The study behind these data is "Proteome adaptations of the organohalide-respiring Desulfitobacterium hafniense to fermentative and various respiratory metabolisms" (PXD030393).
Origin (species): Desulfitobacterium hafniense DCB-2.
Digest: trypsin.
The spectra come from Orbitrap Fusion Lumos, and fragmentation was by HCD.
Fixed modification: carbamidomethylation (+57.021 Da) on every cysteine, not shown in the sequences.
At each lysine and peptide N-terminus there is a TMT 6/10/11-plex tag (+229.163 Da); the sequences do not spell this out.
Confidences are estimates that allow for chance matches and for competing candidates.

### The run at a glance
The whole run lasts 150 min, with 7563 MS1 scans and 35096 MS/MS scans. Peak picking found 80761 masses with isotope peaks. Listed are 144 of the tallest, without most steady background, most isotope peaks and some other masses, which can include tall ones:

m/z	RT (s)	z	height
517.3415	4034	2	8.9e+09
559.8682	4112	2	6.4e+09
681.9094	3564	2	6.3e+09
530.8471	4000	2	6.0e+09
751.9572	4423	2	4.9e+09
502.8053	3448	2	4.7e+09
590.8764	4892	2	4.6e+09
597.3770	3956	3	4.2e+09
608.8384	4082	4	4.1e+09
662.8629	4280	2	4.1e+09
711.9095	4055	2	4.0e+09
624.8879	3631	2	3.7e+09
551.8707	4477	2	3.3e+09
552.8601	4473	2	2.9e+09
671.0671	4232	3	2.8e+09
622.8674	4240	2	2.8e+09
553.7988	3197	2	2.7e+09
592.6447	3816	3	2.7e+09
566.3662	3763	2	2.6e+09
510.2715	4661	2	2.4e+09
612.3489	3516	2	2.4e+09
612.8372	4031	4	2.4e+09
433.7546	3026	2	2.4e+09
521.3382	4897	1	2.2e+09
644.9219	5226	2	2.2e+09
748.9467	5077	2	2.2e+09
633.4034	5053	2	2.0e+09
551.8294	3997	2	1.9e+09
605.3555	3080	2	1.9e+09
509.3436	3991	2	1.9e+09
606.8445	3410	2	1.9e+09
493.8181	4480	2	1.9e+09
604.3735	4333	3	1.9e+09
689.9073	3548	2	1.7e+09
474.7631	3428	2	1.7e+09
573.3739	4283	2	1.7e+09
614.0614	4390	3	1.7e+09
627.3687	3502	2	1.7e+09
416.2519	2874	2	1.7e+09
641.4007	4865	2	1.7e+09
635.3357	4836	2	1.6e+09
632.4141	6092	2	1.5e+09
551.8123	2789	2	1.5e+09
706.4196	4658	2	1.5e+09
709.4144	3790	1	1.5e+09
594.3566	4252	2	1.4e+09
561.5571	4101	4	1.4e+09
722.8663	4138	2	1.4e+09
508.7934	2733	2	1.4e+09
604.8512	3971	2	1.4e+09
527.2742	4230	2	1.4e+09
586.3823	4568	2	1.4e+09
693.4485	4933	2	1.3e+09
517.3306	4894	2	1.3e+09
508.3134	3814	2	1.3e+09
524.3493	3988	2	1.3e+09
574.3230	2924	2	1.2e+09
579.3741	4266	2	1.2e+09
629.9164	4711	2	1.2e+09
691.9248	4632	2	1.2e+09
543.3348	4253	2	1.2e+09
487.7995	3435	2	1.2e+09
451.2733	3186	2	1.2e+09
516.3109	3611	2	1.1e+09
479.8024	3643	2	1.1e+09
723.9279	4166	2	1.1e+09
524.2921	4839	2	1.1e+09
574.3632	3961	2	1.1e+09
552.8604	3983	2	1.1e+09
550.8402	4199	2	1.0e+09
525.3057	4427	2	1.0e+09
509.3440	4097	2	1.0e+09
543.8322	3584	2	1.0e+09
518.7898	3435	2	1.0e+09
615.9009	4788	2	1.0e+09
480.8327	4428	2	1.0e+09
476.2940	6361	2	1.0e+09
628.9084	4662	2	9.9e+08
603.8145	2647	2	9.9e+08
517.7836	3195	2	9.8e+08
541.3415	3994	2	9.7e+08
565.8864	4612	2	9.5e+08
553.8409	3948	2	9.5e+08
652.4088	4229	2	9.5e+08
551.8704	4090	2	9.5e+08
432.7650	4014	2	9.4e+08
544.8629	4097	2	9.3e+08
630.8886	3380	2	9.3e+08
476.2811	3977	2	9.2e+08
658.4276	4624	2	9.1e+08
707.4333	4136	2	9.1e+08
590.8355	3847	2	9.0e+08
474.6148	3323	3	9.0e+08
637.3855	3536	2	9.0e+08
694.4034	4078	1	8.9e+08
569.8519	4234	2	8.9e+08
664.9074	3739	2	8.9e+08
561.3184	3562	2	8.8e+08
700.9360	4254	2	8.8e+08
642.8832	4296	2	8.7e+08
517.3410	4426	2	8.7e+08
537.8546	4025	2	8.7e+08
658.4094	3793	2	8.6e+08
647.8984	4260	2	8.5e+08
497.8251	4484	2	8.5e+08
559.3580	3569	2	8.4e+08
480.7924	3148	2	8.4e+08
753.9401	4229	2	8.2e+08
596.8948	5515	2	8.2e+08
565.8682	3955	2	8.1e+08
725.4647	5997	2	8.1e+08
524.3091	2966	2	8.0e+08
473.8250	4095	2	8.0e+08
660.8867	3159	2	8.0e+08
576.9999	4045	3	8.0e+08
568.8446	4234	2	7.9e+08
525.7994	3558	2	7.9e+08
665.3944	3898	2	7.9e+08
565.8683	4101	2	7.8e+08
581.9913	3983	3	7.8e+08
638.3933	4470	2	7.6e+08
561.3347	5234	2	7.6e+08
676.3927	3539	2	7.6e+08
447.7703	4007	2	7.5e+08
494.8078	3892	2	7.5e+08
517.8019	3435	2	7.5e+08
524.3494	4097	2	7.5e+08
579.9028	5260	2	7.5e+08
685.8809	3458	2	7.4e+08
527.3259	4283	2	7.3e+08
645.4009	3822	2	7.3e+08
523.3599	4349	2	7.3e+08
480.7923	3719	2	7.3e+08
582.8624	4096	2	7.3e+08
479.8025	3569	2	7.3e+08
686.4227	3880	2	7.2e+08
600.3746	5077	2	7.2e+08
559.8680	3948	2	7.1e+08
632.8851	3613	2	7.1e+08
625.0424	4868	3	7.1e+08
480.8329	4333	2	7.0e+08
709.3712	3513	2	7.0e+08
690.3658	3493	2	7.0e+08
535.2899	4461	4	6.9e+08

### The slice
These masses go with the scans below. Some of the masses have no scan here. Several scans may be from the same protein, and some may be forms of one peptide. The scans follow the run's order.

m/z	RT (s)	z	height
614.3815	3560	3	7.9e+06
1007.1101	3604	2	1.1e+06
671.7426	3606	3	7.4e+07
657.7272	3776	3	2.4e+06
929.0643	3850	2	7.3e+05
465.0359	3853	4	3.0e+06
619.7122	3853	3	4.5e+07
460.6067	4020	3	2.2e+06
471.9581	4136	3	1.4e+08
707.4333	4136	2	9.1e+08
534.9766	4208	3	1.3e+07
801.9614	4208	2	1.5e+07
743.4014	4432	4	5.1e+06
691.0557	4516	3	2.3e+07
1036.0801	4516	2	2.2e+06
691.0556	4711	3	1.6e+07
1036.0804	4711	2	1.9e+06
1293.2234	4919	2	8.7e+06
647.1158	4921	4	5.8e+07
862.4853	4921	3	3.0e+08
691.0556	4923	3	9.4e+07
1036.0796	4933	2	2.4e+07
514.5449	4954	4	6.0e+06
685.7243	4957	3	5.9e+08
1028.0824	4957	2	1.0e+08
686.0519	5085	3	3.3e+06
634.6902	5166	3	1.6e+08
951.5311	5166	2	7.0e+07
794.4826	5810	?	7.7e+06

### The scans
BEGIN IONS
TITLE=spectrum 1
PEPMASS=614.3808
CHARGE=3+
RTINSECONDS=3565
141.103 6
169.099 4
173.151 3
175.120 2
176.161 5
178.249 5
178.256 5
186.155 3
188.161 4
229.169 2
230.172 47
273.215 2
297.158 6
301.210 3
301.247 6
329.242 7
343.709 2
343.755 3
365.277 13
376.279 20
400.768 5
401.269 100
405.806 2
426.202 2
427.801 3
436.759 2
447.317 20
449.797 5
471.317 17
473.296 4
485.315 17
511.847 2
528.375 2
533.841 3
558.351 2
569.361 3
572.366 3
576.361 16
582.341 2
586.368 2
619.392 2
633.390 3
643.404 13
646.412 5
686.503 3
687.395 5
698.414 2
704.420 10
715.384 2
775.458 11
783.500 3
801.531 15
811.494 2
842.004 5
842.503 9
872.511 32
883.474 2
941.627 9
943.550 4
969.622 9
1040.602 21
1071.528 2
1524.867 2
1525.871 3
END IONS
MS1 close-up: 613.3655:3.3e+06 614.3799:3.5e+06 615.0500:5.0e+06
Peptide candidates:
1. VKDPAPAQEAK - very high
Fragment matches: 141.103 internal PA-CO, 169.099 internal PA, 230.172 cleaved tag, 297.158 internal PAQ, 301.247 a1, 329.242 b1, 343.709 y4-H2O^2, 343.755 b2^2, 376.279 y1, 401.269 b3^2, 426.202 internal PAQE, 436.759 y6^2, 447.317 y2, 449.797 b4^2, 473.296 internal KD, 485.315 b5^2, 533.841 b6^2, 558.351 y3-H2O, 569.361 b7^2, 576.361 y3, 633.390 b8^2, 686.503 b2, 687.395 y4-NH3, 704.420 y4, 775.458 y5, 801.531 b3, 872.511 y6, 941.627 a5, 943.550 y7, 969.622 b5, 1040.602 y8

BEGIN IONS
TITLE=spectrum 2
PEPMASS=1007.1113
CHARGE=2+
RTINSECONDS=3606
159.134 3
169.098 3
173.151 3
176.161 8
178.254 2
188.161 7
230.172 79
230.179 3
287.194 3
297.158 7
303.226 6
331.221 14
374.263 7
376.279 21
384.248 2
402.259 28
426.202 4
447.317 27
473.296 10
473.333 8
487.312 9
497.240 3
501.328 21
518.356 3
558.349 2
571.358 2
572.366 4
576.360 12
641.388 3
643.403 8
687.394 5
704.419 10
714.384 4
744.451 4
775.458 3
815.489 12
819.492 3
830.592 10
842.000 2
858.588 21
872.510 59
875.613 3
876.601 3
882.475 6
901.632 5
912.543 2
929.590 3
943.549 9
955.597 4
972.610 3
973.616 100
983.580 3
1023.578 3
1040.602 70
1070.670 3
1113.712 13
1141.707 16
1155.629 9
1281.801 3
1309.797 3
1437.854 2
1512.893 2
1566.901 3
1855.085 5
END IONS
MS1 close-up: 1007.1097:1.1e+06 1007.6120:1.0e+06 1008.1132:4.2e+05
Relative to scan 1, this peptide measures about 172.09 Da heavier. Recurring here: that scan's y1, y2, y3, y4, y5, y6, y7 and y8. Shifted by that mass, divided by the ion's charge: scan 1's b1 to 501.328 (b3 here), b2 to 858.588 (b4 here), b3 to 973.616 (b5 here), b5 to 1141.707 (b7 here), b5^2 to 571.358 (b7^2 here).
Peptide candidates:
1. TAVKDPAPAQEAK - very high
Fragment matches: 169.098 internal PA, 230.172 cleaved tag, 297.158 internal PAQ, 303.226 a1, 331.221 b1, 374.263 a2, 376.279 y1, 384.248 b2-H2O, 402.259 b2, 426.202 internal PAQE, 447.317 y2, 473.296 internal KD, 473.333 a3, 497.240 internal PAQEA, 501.328 b3, 558.349 y3-H2O, 571.358 b7^2, 572.366 internal VKD, 576.360 y3, 641.388 internal KDPA, 643.403 internal AVKD, 687.394 y4-NH3, 704.419 y4, 775.458 y5, 830.592 a4, 842.000 y12^2, 858.588 b4, 872.510 y6, 943.549 y7, 955.597 b5-H2O, 973.616 b5, 1023.578 y8-NH3, 1040.602 y8, 1070.670 b6, 1113.712 a7, 1141.707 b7, 1155.629 y9, 1281.801 a9, 1309.797 b9, 1437.854 b10, 1512.893 y10, 1566.901 b11

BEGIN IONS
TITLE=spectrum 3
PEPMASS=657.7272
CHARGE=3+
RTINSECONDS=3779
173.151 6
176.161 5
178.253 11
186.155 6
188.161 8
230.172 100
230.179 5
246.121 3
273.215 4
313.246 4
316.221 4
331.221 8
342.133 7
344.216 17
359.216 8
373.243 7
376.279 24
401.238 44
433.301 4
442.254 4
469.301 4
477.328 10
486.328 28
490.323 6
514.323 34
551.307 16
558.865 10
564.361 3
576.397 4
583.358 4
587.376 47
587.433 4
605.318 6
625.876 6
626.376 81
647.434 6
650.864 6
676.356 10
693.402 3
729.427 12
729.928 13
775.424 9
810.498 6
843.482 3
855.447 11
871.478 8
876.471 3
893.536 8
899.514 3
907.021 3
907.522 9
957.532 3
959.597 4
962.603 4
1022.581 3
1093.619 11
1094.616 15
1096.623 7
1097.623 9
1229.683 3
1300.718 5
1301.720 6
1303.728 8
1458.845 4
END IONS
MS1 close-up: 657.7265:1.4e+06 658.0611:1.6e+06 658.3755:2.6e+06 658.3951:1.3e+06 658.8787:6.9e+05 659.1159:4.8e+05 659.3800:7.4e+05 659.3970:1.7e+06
Peptide candidates:
1. NGIPEDATKPNK - very high
Fragment matches: 230.172 cleaved tag, 316.221 a1, 342.133 internal PED, 344.216 b1, 373.243 a2, 376.279 y1, 401.238 b2, 486.328 a3, 490.323 y2, 514.323 b3, 558.865 y6^2, 587.376 y3, 729.427 y9^2, 729.928 y9^2 iso1, 855.447 b6, 871.478 internal PEDATK

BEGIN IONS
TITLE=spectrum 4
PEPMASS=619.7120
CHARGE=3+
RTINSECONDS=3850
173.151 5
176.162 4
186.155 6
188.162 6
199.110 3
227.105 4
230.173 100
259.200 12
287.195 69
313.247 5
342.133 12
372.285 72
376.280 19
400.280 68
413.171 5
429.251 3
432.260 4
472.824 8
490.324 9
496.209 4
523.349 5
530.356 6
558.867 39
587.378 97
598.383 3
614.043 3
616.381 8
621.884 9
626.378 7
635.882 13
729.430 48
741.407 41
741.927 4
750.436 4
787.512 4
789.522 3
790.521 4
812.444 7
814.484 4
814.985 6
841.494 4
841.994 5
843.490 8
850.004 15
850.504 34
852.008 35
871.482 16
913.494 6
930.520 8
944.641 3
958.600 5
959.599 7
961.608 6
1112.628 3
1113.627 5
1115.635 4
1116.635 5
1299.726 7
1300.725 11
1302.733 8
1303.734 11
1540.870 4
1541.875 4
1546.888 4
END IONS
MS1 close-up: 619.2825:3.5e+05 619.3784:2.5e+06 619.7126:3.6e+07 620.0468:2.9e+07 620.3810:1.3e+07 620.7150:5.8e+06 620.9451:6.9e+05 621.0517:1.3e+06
Against scan 3, the neutral mass is about 114.05 Da lighter. The peaks in common include that scan's y1, y2, y3, y6^2 and y9^2. Shifted by that mass: scan 3's b2 to 287.195 (b1 here), b3 to 400.280 (b2 here), b6 to 741.407 (b5 here).
Peptide candidates:
1. GIPEDATKPNK - very high
Fragment matches: 199.110 internal PE-CO, 227.105 internal PE, 230.173 cleaved tag, 259.200 a1, 287.195 b1, 342.133 internal PED, 372.285 a2, 376.280 y1, 400.280 b2, 413.171 internal PEDA, 472.824 y4^2, 490.324 y2, 523.349 y5^2, 530.356 internal ATK, 558.867 y6^2, 587.378 y3, 598.383 a4, 614.043 precursor-NH3^3, 616.381 y7^2, 626.378 b4, 635.882 b8^2, 729.430 y9^2, 741.407 b5, 812.444 b6, 871.482 internal PEDATK, 913.494 b7, 944.641 y4

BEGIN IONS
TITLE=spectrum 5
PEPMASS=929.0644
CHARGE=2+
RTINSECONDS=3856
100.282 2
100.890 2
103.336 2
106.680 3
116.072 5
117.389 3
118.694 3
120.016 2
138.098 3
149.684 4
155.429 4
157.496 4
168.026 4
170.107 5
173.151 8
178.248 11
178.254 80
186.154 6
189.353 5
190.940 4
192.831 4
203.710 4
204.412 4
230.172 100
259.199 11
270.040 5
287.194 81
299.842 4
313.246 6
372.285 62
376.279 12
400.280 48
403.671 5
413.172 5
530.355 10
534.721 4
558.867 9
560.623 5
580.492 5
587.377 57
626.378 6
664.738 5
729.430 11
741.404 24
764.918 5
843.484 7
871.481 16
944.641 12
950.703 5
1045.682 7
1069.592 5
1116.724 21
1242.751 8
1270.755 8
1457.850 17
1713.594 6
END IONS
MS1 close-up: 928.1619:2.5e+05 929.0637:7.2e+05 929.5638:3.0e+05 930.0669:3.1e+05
Same neutral mass as scan 4, at another charge and at about the same time. Shared peaks include scan 4's b2, b4, b5, y1, y3, y4, y6^2 and y9^2.
Peptide candidates:
1. GIPEDATKPNK - very high
Fragment matches: 230.172 cleaved tag, 259.199 a1, 287.194 b1, 372.285 a2, 376.279 y1, 400.280 b2, 413.172 internal PEDA, 530.355 internal ATK, 558.867 y6^2, 587.377 y3, 626.378 b4, 729.430 y9^2, 741.404 b5, 871.481 internal PEDATK, 944.641 y4, 1045.682 y5, 1116.724 y6, 1242.751 a8, 1270.755 b8, 1457.850 y9

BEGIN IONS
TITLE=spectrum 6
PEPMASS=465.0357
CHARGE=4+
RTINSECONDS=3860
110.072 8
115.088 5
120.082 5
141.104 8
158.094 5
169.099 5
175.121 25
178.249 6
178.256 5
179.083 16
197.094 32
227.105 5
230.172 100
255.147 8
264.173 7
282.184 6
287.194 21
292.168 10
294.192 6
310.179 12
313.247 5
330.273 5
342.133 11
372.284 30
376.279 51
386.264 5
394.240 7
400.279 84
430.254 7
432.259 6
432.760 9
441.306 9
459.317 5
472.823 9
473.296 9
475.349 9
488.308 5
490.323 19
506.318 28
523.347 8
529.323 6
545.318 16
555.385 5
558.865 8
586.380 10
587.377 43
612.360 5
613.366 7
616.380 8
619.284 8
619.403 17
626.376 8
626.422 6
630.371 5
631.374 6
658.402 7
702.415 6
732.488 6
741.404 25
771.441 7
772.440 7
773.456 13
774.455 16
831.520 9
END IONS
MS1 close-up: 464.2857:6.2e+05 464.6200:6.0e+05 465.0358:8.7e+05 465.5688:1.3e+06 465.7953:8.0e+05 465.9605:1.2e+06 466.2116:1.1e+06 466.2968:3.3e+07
Same neutral mass as scan 4, at another charge and at about the same time. Shared peaks include scan 4's b5, y1, y2, y3, y4^2, y5^2, y6^2 and y7^2.
Peptide candidates:
1. GIPEDATKPNK - very high
Fragment matches: 230.172 cleaved tag, 287.194 b1, 294.192 y3^2, 342.133 internal PED, 372.284 a2, 376.279 y1, 400.279 b2, 472.823 y4^2, 473.296 y2-NH3, 490.323 y2, 523.347 y5^2, 558.865 y6^2, 587.377 y3, 616.380 y7^2, 626.376 b4, 741.404 b5

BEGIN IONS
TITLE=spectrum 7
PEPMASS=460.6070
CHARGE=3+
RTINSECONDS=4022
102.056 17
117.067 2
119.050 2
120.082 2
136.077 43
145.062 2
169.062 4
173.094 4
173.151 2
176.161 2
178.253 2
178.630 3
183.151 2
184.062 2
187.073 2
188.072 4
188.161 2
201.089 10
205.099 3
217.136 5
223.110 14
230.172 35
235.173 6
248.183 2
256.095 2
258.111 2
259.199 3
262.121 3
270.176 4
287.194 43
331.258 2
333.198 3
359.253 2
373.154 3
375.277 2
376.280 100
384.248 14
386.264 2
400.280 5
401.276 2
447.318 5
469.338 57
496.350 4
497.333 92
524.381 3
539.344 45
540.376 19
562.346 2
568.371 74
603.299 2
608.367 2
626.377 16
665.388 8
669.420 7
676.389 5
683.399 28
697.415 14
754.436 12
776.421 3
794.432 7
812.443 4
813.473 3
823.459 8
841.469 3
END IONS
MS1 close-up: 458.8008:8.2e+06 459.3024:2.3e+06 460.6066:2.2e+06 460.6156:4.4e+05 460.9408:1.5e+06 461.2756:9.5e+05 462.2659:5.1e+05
Peptide candidates:
1. GPIAQ(deam)GSYK - very high
Fragment matches: 117.067 internal GS-CO, 136.077 immonium Y, 145.062 internal GS, 173.094 internal AQ(deam)-CO, 187.073 internal Q(deam)G, 201.089 internal AQ(deam), 230.172 cleaved tag, 258.111 internal AQ(deam)G, 259.199 a1, 270.176 y2^2, 287.194 b1, 333.198 y4-H2O^2, 359.253 y1-NH3, 376.280 y1, 384.248 b2, 469.338 a3, 497.333 b3, 539.344 y2, 540.376 a4, 568.371 b4, 608.367 y3-H2O, 626.377 y3, 665.388 y4-H2O, 669.420 a5, 683.399 y4, 697.415 b5, 754.436 b6, 794.432 y5-H2O, 812.443 y5, 813.473 a7, 823.459 b7-H2O, 841.469 b7

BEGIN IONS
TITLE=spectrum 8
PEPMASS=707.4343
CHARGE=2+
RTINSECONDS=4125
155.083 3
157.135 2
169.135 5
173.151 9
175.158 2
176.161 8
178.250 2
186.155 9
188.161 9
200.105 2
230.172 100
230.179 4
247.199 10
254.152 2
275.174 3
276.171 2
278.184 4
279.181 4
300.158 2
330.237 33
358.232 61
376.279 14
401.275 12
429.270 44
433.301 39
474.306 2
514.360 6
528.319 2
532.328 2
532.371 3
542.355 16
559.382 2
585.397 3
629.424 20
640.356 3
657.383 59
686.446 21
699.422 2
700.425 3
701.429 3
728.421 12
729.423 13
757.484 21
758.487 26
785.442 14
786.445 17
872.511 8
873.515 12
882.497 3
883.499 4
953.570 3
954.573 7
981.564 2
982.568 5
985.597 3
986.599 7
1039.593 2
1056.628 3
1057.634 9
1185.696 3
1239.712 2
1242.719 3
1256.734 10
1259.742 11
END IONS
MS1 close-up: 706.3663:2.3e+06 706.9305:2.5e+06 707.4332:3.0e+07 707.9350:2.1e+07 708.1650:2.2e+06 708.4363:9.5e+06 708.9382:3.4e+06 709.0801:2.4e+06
Peptide candidates:
1. QALDAGPVGK - very high
Fragment matches: 155.083 internal GP, 230.172 cleaved tag, 254.152 internal GPV, 300.158 internal ALD, 330.237 a1, 358.232 b1, 376.279 y1, 401.275 a2, 429.270 b2, 433.301 y2, 514.360 a3, 532.371 y3, 542.355 b3, 629.424 y4, 640.356 b4-NH3, 657.383 b4, 686.446 y5, 700.425 a5, 728.421 b5, 757.484 y6, 785.442 b6, 872.511 y7, 882.497 b7, 953.570 a8, 981.564 b8, 985.597 y8, 1056.628 y9

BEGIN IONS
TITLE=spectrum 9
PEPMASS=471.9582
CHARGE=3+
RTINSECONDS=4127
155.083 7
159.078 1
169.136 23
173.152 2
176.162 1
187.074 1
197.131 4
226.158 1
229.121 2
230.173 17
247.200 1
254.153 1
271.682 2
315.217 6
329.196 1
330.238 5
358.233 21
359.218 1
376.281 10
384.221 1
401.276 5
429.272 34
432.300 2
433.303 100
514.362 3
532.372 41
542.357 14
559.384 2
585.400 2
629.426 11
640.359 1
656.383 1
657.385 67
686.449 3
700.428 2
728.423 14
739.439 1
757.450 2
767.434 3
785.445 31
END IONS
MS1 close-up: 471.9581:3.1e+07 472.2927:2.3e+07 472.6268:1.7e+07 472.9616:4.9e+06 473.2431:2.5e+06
The same neutral mass as scan 8, at another charge and at about the same time. Recurring here: that scan's b4, b5, b6, y1, y2, y3, y4 and y5.
Peptide candidates:
1. QALDAGPVGK - very high
Fragment matches: 155.083 internal GP, 159.078 internal DA-CO, 169.136 internal PV-CO, 187.074 internal DA, 197.131 internal PV, 229.121 internal LD, 230.173 cleaved tag, 254.153 internal GPV, 315.217 y4^2, 330.238 a1, 358.233 b1, 376.281 y1, 401.276 a2, 429.272 b2, 433.303 y2, 514.362 a3, 532.372 y3, 542.357 b3, 629.426 y4, 640.359 b4-NH3, 657.385 b4, 686.449 y5, 700.428 a5, 728.423 b5, 757.450 a6, 767.434 b6-H2O, 785.445 b6

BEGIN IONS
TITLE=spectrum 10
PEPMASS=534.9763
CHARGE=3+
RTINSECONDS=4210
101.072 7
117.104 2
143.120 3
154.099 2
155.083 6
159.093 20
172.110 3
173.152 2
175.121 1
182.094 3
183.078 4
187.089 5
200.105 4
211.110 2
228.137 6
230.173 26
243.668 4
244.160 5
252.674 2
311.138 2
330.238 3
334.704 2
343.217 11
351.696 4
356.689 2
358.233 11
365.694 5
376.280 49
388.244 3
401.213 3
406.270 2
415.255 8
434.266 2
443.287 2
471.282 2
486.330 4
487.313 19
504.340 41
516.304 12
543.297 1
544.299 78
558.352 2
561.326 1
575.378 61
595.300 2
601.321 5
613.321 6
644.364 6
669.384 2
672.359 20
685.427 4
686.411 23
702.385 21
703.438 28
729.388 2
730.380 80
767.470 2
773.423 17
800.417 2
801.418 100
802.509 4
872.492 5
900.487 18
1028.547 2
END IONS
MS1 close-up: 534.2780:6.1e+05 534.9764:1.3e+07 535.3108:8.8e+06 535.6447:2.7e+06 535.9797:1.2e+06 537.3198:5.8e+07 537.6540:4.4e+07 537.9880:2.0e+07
Peptide candidates:
1. QGEWAVQAQK - very high
Fragment matches: 101.072 immonium Q, 159.093 immonium W, 172.110 internal QA-CO, 200.105 internal QA, 228.137 internal VQ, 230.173 cleaved tag, 244.160 y2-NH3^2, 252.674 y2^2, 330.238 a1, 358.233 b1, 376.280 y1, 415.255 b2, 486.330 y2-H2O, 487.313 y2-NH3, 504.340 y2, 516.304 a3, 544.299 b3, 558.352 y3-NH3, 575.378 y3, 685.427 y4-H2O, 686.411 y4-NH3, 702.385 a4, 703.438 y4, 730.380 b4, 773.423 a5, 801.418 b5, 802.509 y5, 872.492 a6, 900.487 b6, 1028.547 b7

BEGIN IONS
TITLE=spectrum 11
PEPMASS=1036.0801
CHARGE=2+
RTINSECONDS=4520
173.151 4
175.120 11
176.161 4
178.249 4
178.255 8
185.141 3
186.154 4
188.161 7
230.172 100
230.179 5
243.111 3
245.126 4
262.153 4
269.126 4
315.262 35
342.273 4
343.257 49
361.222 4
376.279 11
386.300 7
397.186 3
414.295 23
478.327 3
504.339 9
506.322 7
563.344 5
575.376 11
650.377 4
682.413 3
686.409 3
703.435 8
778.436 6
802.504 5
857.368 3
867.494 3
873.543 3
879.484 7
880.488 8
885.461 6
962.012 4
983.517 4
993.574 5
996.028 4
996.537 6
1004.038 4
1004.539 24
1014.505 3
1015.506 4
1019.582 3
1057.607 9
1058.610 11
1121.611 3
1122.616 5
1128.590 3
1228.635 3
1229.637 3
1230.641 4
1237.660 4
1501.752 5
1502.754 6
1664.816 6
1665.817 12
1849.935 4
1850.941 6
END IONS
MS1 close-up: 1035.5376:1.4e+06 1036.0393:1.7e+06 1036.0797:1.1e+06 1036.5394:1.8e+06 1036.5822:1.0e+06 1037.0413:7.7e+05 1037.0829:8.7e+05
Against scan 10, this peptide measures about 468.24 Da heavier. Recurring here: scan 10's y1, y2, y3, y4 and y5.
Peptide candidates:
1. LAPGNQGEW(ox)AVQAQK - high
Fragment matches: 230.172 cleaved tag, 269.126 internal PGN, 315.262 a1, 343.257 b1, 376.279 y1, 386.300 a2, 397.186 internal PGNQ, 414.295 b2, 504.339 y2, 575.376 y3, 682.413 b5, 686.409 y4-NH3, 703.435 y4, 802.504 y5, 867.494 b7, 873.543 y6, 996.537 b8

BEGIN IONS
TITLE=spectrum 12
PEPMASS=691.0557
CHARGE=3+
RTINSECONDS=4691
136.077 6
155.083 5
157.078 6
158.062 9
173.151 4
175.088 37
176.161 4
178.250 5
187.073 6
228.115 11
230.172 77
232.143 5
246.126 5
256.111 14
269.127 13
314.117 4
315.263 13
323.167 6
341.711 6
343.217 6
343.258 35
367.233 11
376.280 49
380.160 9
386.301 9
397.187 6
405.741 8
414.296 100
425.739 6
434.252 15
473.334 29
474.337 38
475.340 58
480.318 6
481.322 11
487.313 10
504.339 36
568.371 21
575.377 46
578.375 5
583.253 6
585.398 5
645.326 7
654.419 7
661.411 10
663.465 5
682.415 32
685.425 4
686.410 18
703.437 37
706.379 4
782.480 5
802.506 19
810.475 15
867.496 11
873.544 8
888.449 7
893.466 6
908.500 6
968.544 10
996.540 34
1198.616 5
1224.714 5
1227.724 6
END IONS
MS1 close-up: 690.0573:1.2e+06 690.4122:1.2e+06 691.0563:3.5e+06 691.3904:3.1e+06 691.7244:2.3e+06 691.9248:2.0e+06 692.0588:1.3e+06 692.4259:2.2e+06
The same neutral mass as scan 11, at another charge, but 3 min later. The peaks in common include scan 11's b7, b8, y1, y2, y3, y4, y5 and y6.
Peptide candidates:
1. LAPGNQGEW(ox)AVQAQK - high
Fragment matches: 155.083 internal PG, 187.073 internal GE, 230.172 cleaved tag, 269.127 internal PGN, 315.263 a1, 343.258 b1, 376.280 y1, 386.301 a2, 397.187 internal PGNQ, 414.296 b2, 487.313 y2-NH3, 504.339 y2, 568.371 b4, 575.377 y3, 583.253 internal PGNQGE, 654.419 a5, 682.415 b5, 685.425 y4-H2O, 686.410 y4-NH3, 703.437 y4, 782.480 a6, 802.506 y5, 810.475 b6, 867.496 b7, 873.544 y6, 968.544 a8, 996.540 b8, 1198.616 b9

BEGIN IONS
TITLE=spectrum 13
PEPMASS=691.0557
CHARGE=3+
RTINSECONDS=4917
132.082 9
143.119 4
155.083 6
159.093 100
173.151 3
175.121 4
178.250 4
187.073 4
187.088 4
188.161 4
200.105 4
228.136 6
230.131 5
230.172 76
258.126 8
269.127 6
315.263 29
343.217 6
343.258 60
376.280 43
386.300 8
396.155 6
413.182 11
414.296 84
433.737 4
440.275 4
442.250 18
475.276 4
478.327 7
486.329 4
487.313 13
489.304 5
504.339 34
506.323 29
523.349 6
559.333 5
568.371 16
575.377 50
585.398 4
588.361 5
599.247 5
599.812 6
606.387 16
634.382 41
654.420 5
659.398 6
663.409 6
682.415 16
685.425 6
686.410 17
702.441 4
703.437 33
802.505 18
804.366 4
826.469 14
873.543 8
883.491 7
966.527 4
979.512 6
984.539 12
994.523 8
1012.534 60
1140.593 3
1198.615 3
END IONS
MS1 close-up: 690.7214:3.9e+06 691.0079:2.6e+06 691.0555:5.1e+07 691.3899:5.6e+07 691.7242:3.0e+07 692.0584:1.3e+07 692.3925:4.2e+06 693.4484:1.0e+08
Peptide candidates: no peptide assigned

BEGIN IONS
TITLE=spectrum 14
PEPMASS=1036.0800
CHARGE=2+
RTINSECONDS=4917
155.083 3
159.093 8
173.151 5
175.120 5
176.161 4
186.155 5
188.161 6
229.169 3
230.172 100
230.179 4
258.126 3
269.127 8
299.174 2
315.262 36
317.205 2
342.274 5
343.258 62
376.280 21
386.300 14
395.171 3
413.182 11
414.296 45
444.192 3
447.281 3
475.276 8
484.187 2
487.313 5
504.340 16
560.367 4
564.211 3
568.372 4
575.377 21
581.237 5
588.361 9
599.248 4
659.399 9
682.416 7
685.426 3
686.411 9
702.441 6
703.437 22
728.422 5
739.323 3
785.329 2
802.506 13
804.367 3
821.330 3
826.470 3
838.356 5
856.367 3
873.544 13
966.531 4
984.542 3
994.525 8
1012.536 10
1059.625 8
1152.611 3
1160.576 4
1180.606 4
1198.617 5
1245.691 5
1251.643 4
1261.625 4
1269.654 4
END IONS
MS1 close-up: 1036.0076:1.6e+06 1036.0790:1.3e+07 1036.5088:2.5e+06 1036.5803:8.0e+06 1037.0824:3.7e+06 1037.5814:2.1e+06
Peptide candidates: not identified

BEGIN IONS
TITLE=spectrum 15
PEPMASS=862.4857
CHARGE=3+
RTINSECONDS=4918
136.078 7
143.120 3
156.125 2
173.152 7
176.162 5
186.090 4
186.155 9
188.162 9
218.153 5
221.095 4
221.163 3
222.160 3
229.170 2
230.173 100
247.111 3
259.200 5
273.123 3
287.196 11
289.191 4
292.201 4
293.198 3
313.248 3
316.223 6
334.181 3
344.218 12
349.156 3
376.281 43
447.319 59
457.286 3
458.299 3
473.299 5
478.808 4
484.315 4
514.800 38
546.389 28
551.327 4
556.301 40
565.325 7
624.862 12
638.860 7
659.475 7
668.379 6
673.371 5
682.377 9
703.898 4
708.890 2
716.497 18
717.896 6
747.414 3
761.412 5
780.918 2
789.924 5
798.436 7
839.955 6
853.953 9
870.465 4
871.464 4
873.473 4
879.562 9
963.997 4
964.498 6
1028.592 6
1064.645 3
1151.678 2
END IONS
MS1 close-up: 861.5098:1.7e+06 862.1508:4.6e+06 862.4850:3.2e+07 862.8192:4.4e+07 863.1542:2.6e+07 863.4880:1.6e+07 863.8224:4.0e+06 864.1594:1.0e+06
Peptide candidates:
1. GGPDKDTFSASGQYGLVAK - very high
Fragment matches: 136.078 immonium Y, 186.090 internal GQ, 221.095 internal YG, 230.173 cleaved tag, 259.200 a1, 273.123 internal SGQ, 287.196 b1, 316.223 a2, 334.181 internal YGL, 344.218 b2, 349.156 internal GQY, 376.281 y1, 447.319 y2, 457.286 b5^2, 473.299 internal DK, 514.800 b6^2, 546.389 y3, 556.301 b4, 565.325 b7^2, 638.860 b8^2, 659.475 y4, 673.371 b9-H2O^2, 682.377 b9^2, 708.890 b10-H2O^2, 716.497 y5, 717.896 b10^2, 761.412 b11^2, 780.918 b12-H2O^2, 789.924 b12^2, 853.953 b13^2, 879.562 y6, 963.997 b15^2, 964.498 b15^2 iso1, 1028.592 b6, 1064.645 y8, 1151.678 y9

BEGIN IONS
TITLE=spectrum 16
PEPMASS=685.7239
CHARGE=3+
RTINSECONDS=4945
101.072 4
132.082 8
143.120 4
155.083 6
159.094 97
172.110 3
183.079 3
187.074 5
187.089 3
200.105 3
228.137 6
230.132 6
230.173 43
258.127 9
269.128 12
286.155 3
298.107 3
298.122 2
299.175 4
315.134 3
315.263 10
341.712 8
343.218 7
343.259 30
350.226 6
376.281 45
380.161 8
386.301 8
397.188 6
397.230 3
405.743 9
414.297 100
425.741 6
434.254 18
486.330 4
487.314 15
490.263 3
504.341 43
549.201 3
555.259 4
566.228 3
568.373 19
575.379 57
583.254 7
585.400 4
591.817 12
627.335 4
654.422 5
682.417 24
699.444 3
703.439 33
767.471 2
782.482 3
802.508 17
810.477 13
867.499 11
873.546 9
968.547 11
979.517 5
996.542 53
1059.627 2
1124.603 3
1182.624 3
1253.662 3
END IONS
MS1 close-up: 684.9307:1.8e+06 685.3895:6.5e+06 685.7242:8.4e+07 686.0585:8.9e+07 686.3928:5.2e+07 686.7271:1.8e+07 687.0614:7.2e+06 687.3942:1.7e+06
Relative to scan 12, this peptide measures about 16.00 Da lighter. Shared peaks include scan 12's b7, b8, y1, y2, y3, y4, y5 and y6. Moved by the same mass: scan 12's b9 to 1182.624.
Peptide candidates:
1. LAPGNQGEWAVQAQK - very high
Fragment matches: 101.072 immonium Q, 155.083 internal PG, 159.094 immonium W, 172.110 internal QA-CO, 187.074 internal GE, 200.105 internal QA, 228.137 internal VQ, 230.132 internal WA-CO, 230.173 cleaved tag, 258.127 internal WA, 269.128 internal PGN, 299.175 internal AVQ, 315.134 internal QGE, 315.263 a1, 343.259 b1, 376.281 y1, 386.301 a2, 397.188 internal PGNQ, 414.297 b2, 486.330 y2-H2O, 487.314 y2-NH3, 504.341 y2, 568.373 b4, 575.379 y3, 583.254 internal PGNQGE, 654.422 a5, 682.417 b5, 703.439 y4, 782.482 a6, 802.508 y5, 810.477 b6, 867.499 b7, 873.546 y6, 968.547 a8, 979.517 b8-NH3, 996.542 b8, 1059.627 y7, 1182.624 b9, 1253.662 b10

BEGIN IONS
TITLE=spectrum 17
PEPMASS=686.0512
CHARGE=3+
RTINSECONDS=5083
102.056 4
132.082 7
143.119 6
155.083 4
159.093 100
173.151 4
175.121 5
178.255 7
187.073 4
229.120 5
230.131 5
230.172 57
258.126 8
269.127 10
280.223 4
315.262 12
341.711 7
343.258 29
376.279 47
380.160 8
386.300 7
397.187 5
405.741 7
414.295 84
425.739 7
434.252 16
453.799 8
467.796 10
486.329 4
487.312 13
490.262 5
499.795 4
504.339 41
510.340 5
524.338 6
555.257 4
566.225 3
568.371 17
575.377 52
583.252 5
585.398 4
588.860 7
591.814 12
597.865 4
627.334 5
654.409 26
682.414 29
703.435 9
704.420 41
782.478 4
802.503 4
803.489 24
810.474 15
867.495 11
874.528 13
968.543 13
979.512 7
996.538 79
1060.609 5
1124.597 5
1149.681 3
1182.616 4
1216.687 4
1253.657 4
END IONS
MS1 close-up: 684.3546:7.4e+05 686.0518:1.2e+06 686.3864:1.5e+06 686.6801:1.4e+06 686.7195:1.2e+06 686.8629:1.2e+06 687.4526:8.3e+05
Against scan 16, the neutral mass is about 0.98 Da heavier. Shared peaks include scan 16's b6, b7, b8, b9, b10, y1, y2 and y3. Shifted by that mass: that scan's y4 to 704.420, y5 to 803.489, y6 to 874.528, y7 to 1060.609.
Peptide candidates:
1. LAPGNQGEWAVQ(deam)AQK - very high
Fragment matches: 102.056 immonium E, 155.083 internal PG, 159.093 immonium W, 187.073 internal GE, 229.120 internal VQ(deam), 230.131 internal WA-CO, 230.172 cleaved tag, 258.126 internal WA, 269.127 internal PGN, 315.262 a1, 343.258 b1, 376.279 y1, 386.300 a2, 397.187 internal PGNQ, 414.295 b2, 486.329 y2-H2O, 487.312 y2-NH3, 504.339 y2, 568.371 b4, 575.377 y3, 583.252 internal PGNQGE, 682.414 b5, 704.420 y4, 782.478 a6, 803.489 y5, 810.474 b6, 867.495 b7, 874.528 y6, 968.543 a8, 979.512 b8-NH3, 996.538 b8, 1060.609 y7, 1182.616 b9, 1253.657 b10

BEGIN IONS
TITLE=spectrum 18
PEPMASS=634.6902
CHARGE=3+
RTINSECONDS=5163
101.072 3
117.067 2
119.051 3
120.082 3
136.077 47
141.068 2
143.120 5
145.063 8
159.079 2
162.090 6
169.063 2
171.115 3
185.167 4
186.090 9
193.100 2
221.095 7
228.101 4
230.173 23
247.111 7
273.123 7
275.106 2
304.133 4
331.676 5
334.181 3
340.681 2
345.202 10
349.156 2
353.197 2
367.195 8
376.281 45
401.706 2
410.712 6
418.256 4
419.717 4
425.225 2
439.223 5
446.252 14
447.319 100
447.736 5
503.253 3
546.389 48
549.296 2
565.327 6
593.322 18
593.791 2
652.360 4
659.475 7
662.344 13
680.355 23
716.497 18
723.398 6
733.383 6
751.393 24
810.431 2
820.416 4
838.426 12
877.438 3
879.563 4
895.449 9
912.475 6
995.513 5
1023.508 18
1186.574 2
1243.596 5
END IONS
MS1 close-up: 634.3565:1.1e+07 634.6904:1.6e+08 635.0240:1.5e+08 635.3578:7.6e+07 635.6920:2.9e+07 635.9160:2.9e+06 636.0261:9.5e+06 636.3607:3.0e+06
Relative to scan 15, the neutral mass is about 683.39 Da lighter. Shared peaks include that scan's y1, y2, y3, y4, y5 and y6. Moved by the same mass: scan 15's b6 to 345.202 (b1 here).
Peptide candidates:
1. DTFSASGQYGLVAK - very high
Fragment matches: 101.072 immonium Q, 117.067 internal SG-CO, 120.082 immonium F, 136.077 immonium Y, 141.068 internal SA-H2O, 143.120 internal GL-CO, 145.063 internal SG, 159.079 internal SA, 171.115 internal GL, 186.090 internal GQ, 193.100 internal YG-CO, 221.095 internal YG, 230.173 cleaved tag, 273.123 internal SGQ, 334.181 internal YGL, 345.202 b1, 349.156 internal GQY, 376.281 y1, 418.256 a2, 446.252 b2, 447.319 y2, 546.389 y3, 565.327 a3, 593.322 b3, 652.360 a4, 659.475 y4, 662.344 b4-H2O, 680.355 b4, 716.497 y5, 723.398 a5, 733.383 b5-H2O, 751.393 b5, 810.431 a6, 820.416 b6-H2O, 838.426 b6, 877.438 b7-H2O, 879.563 y6, 895.449 b7, 995.513 a8, 1023.508 b8, 1186.574 b9, 1243.596 b10

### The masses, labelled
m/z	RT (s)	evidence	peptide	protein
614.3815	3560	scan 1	VKDPAPAQEAK	Major membrane immunogen, membrane-anchored lipoprotein (B8FP30)
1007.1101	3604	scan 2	TAVKDPAPAQEAK	Major membrane immunogen, membrane-anchored lipoprotein (B8FP30)
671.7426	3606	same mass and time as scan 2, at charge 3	TAVKDPAPAQEAK	Major membrane immunogen, membrane-anchored lipoprotein (B8FP30)
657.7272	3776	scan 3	NGIPEDATKPNK	Major membrane immunogen, membrane-anchored lipoprotein (B8FP30)
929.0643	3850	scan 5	GIPEDATKPNK	Major membrane immunogen, membrane-anchored lipoprotein (B8FP30)
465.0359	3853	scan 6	GIPEDATKPNK	Major membrane immunogen, membrane-anchored lipoprotein (B8FP30)
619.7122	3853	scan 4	GIPEDATKPNK	Major membrane immunogen, membrane-anchored lipoprotein (B8FP30)
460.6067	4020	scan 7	GPIAQ(deam)GSYK	Major membrane immunogen, membrane-anchored lipoprotein (B8FP30)
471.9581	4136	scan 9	QALDAGPVGK	Major membrane immunogen, membrane-anchored lipoprotein (B8FP30)
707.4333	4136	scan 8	QALDAGPVGK	Major membrane immunogen, membrane-anchored lipoprotein (B8FP30)
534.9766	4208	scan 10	QGEWAVQAQK	Major membrane immunogen, membrane-anchored lipoprotein (B8FP30)
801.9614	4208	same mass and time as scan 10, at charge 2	QGEWAVQAQK	Major membrane immunogen, membrane-anchored lipoprotein (B8FP30)
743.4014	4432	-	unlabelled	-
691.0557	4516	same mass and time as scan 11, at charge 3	LAPGNQGEW(ox)AVQAQK	Major membrane immunogen, membrane-anchored lipoprotein (B8FP30)
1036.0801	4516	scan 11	LAPGNQGEW(ox)AVQAQK	Major membrane immunogen, membrane-anchored lipoprotein (B8FP30)
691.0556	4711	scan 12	LAPGNQGEW(ox)AVQAQK	Major membrane immunogen, membrane-anchored lipoprotein (B8FP30)
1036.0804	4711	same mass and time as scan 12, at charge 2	LAPGNQGEW(ox)AVQAQK	Major membrane immunogen, membrane-anchored lipoprotein (B8FP30)
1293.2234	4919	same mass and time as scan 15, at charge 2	GGPDKDTFSASGQYGLVAK	Major membrane immunogen, membrane-anchored lipoprotein (B8FP30)
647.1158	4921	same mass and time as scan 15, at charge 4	GGPDKDTFSASGQYGLVAK	Major membrane immunogen, membrane-anchored lipoprotein (B8FP30)
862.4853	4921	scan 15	GGPDKDTFSASGQYGLVAK	Major membrane immunogen, membrane-anchored lipoprotein (B8FP30)
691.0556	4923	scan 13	unlabelled	-
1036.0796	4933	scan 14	unlabelled	-
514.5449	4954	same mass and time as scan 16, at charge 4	LAPGNQGEWAVQAQK	Major membrane immunogen, membrane-anchored lipoprotein (B8FP30)
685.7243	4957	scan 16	LAPGNQGEWAVQAQK	Major membrane immunogen, membrane-anchored lipoprotein (B8FP30)
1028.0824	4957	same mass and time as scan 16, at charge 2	LAPGNQGEWAVQAQK	Major membrane immunogen, membrane-anchored lipoprotein (B8FP30)
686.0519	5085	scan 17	LAPGNQGEWAVQ(deam)AQK	Major membrane immunogen, membrane-anchored lipoprotein (B8FP30)
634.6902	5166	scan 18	DTFSASGQYGLVAK	Major membrane immunogen, membrane-anchored lipoprotein (B8FP30)
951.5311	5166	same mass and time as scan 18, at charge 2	DTFSASGQYGLVAK	Major membrane immunogen, membrane-anchored lipoprotein (B8FP30)
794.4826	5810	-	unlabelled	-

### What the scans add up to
- Scans 1, 2, 3, 4, 5, 6, 7, 8, 9, 10, 11, 12, 15, 16, 17 and 18: 10 peptides of Major membrane immunogen, membrane-anchored lipoprotein (Dhaf_1503, B8FP30). These scans cover residues 31-43, 84-102, 157-166, 289-297, 331-342 and 353-367 of its 415 residues.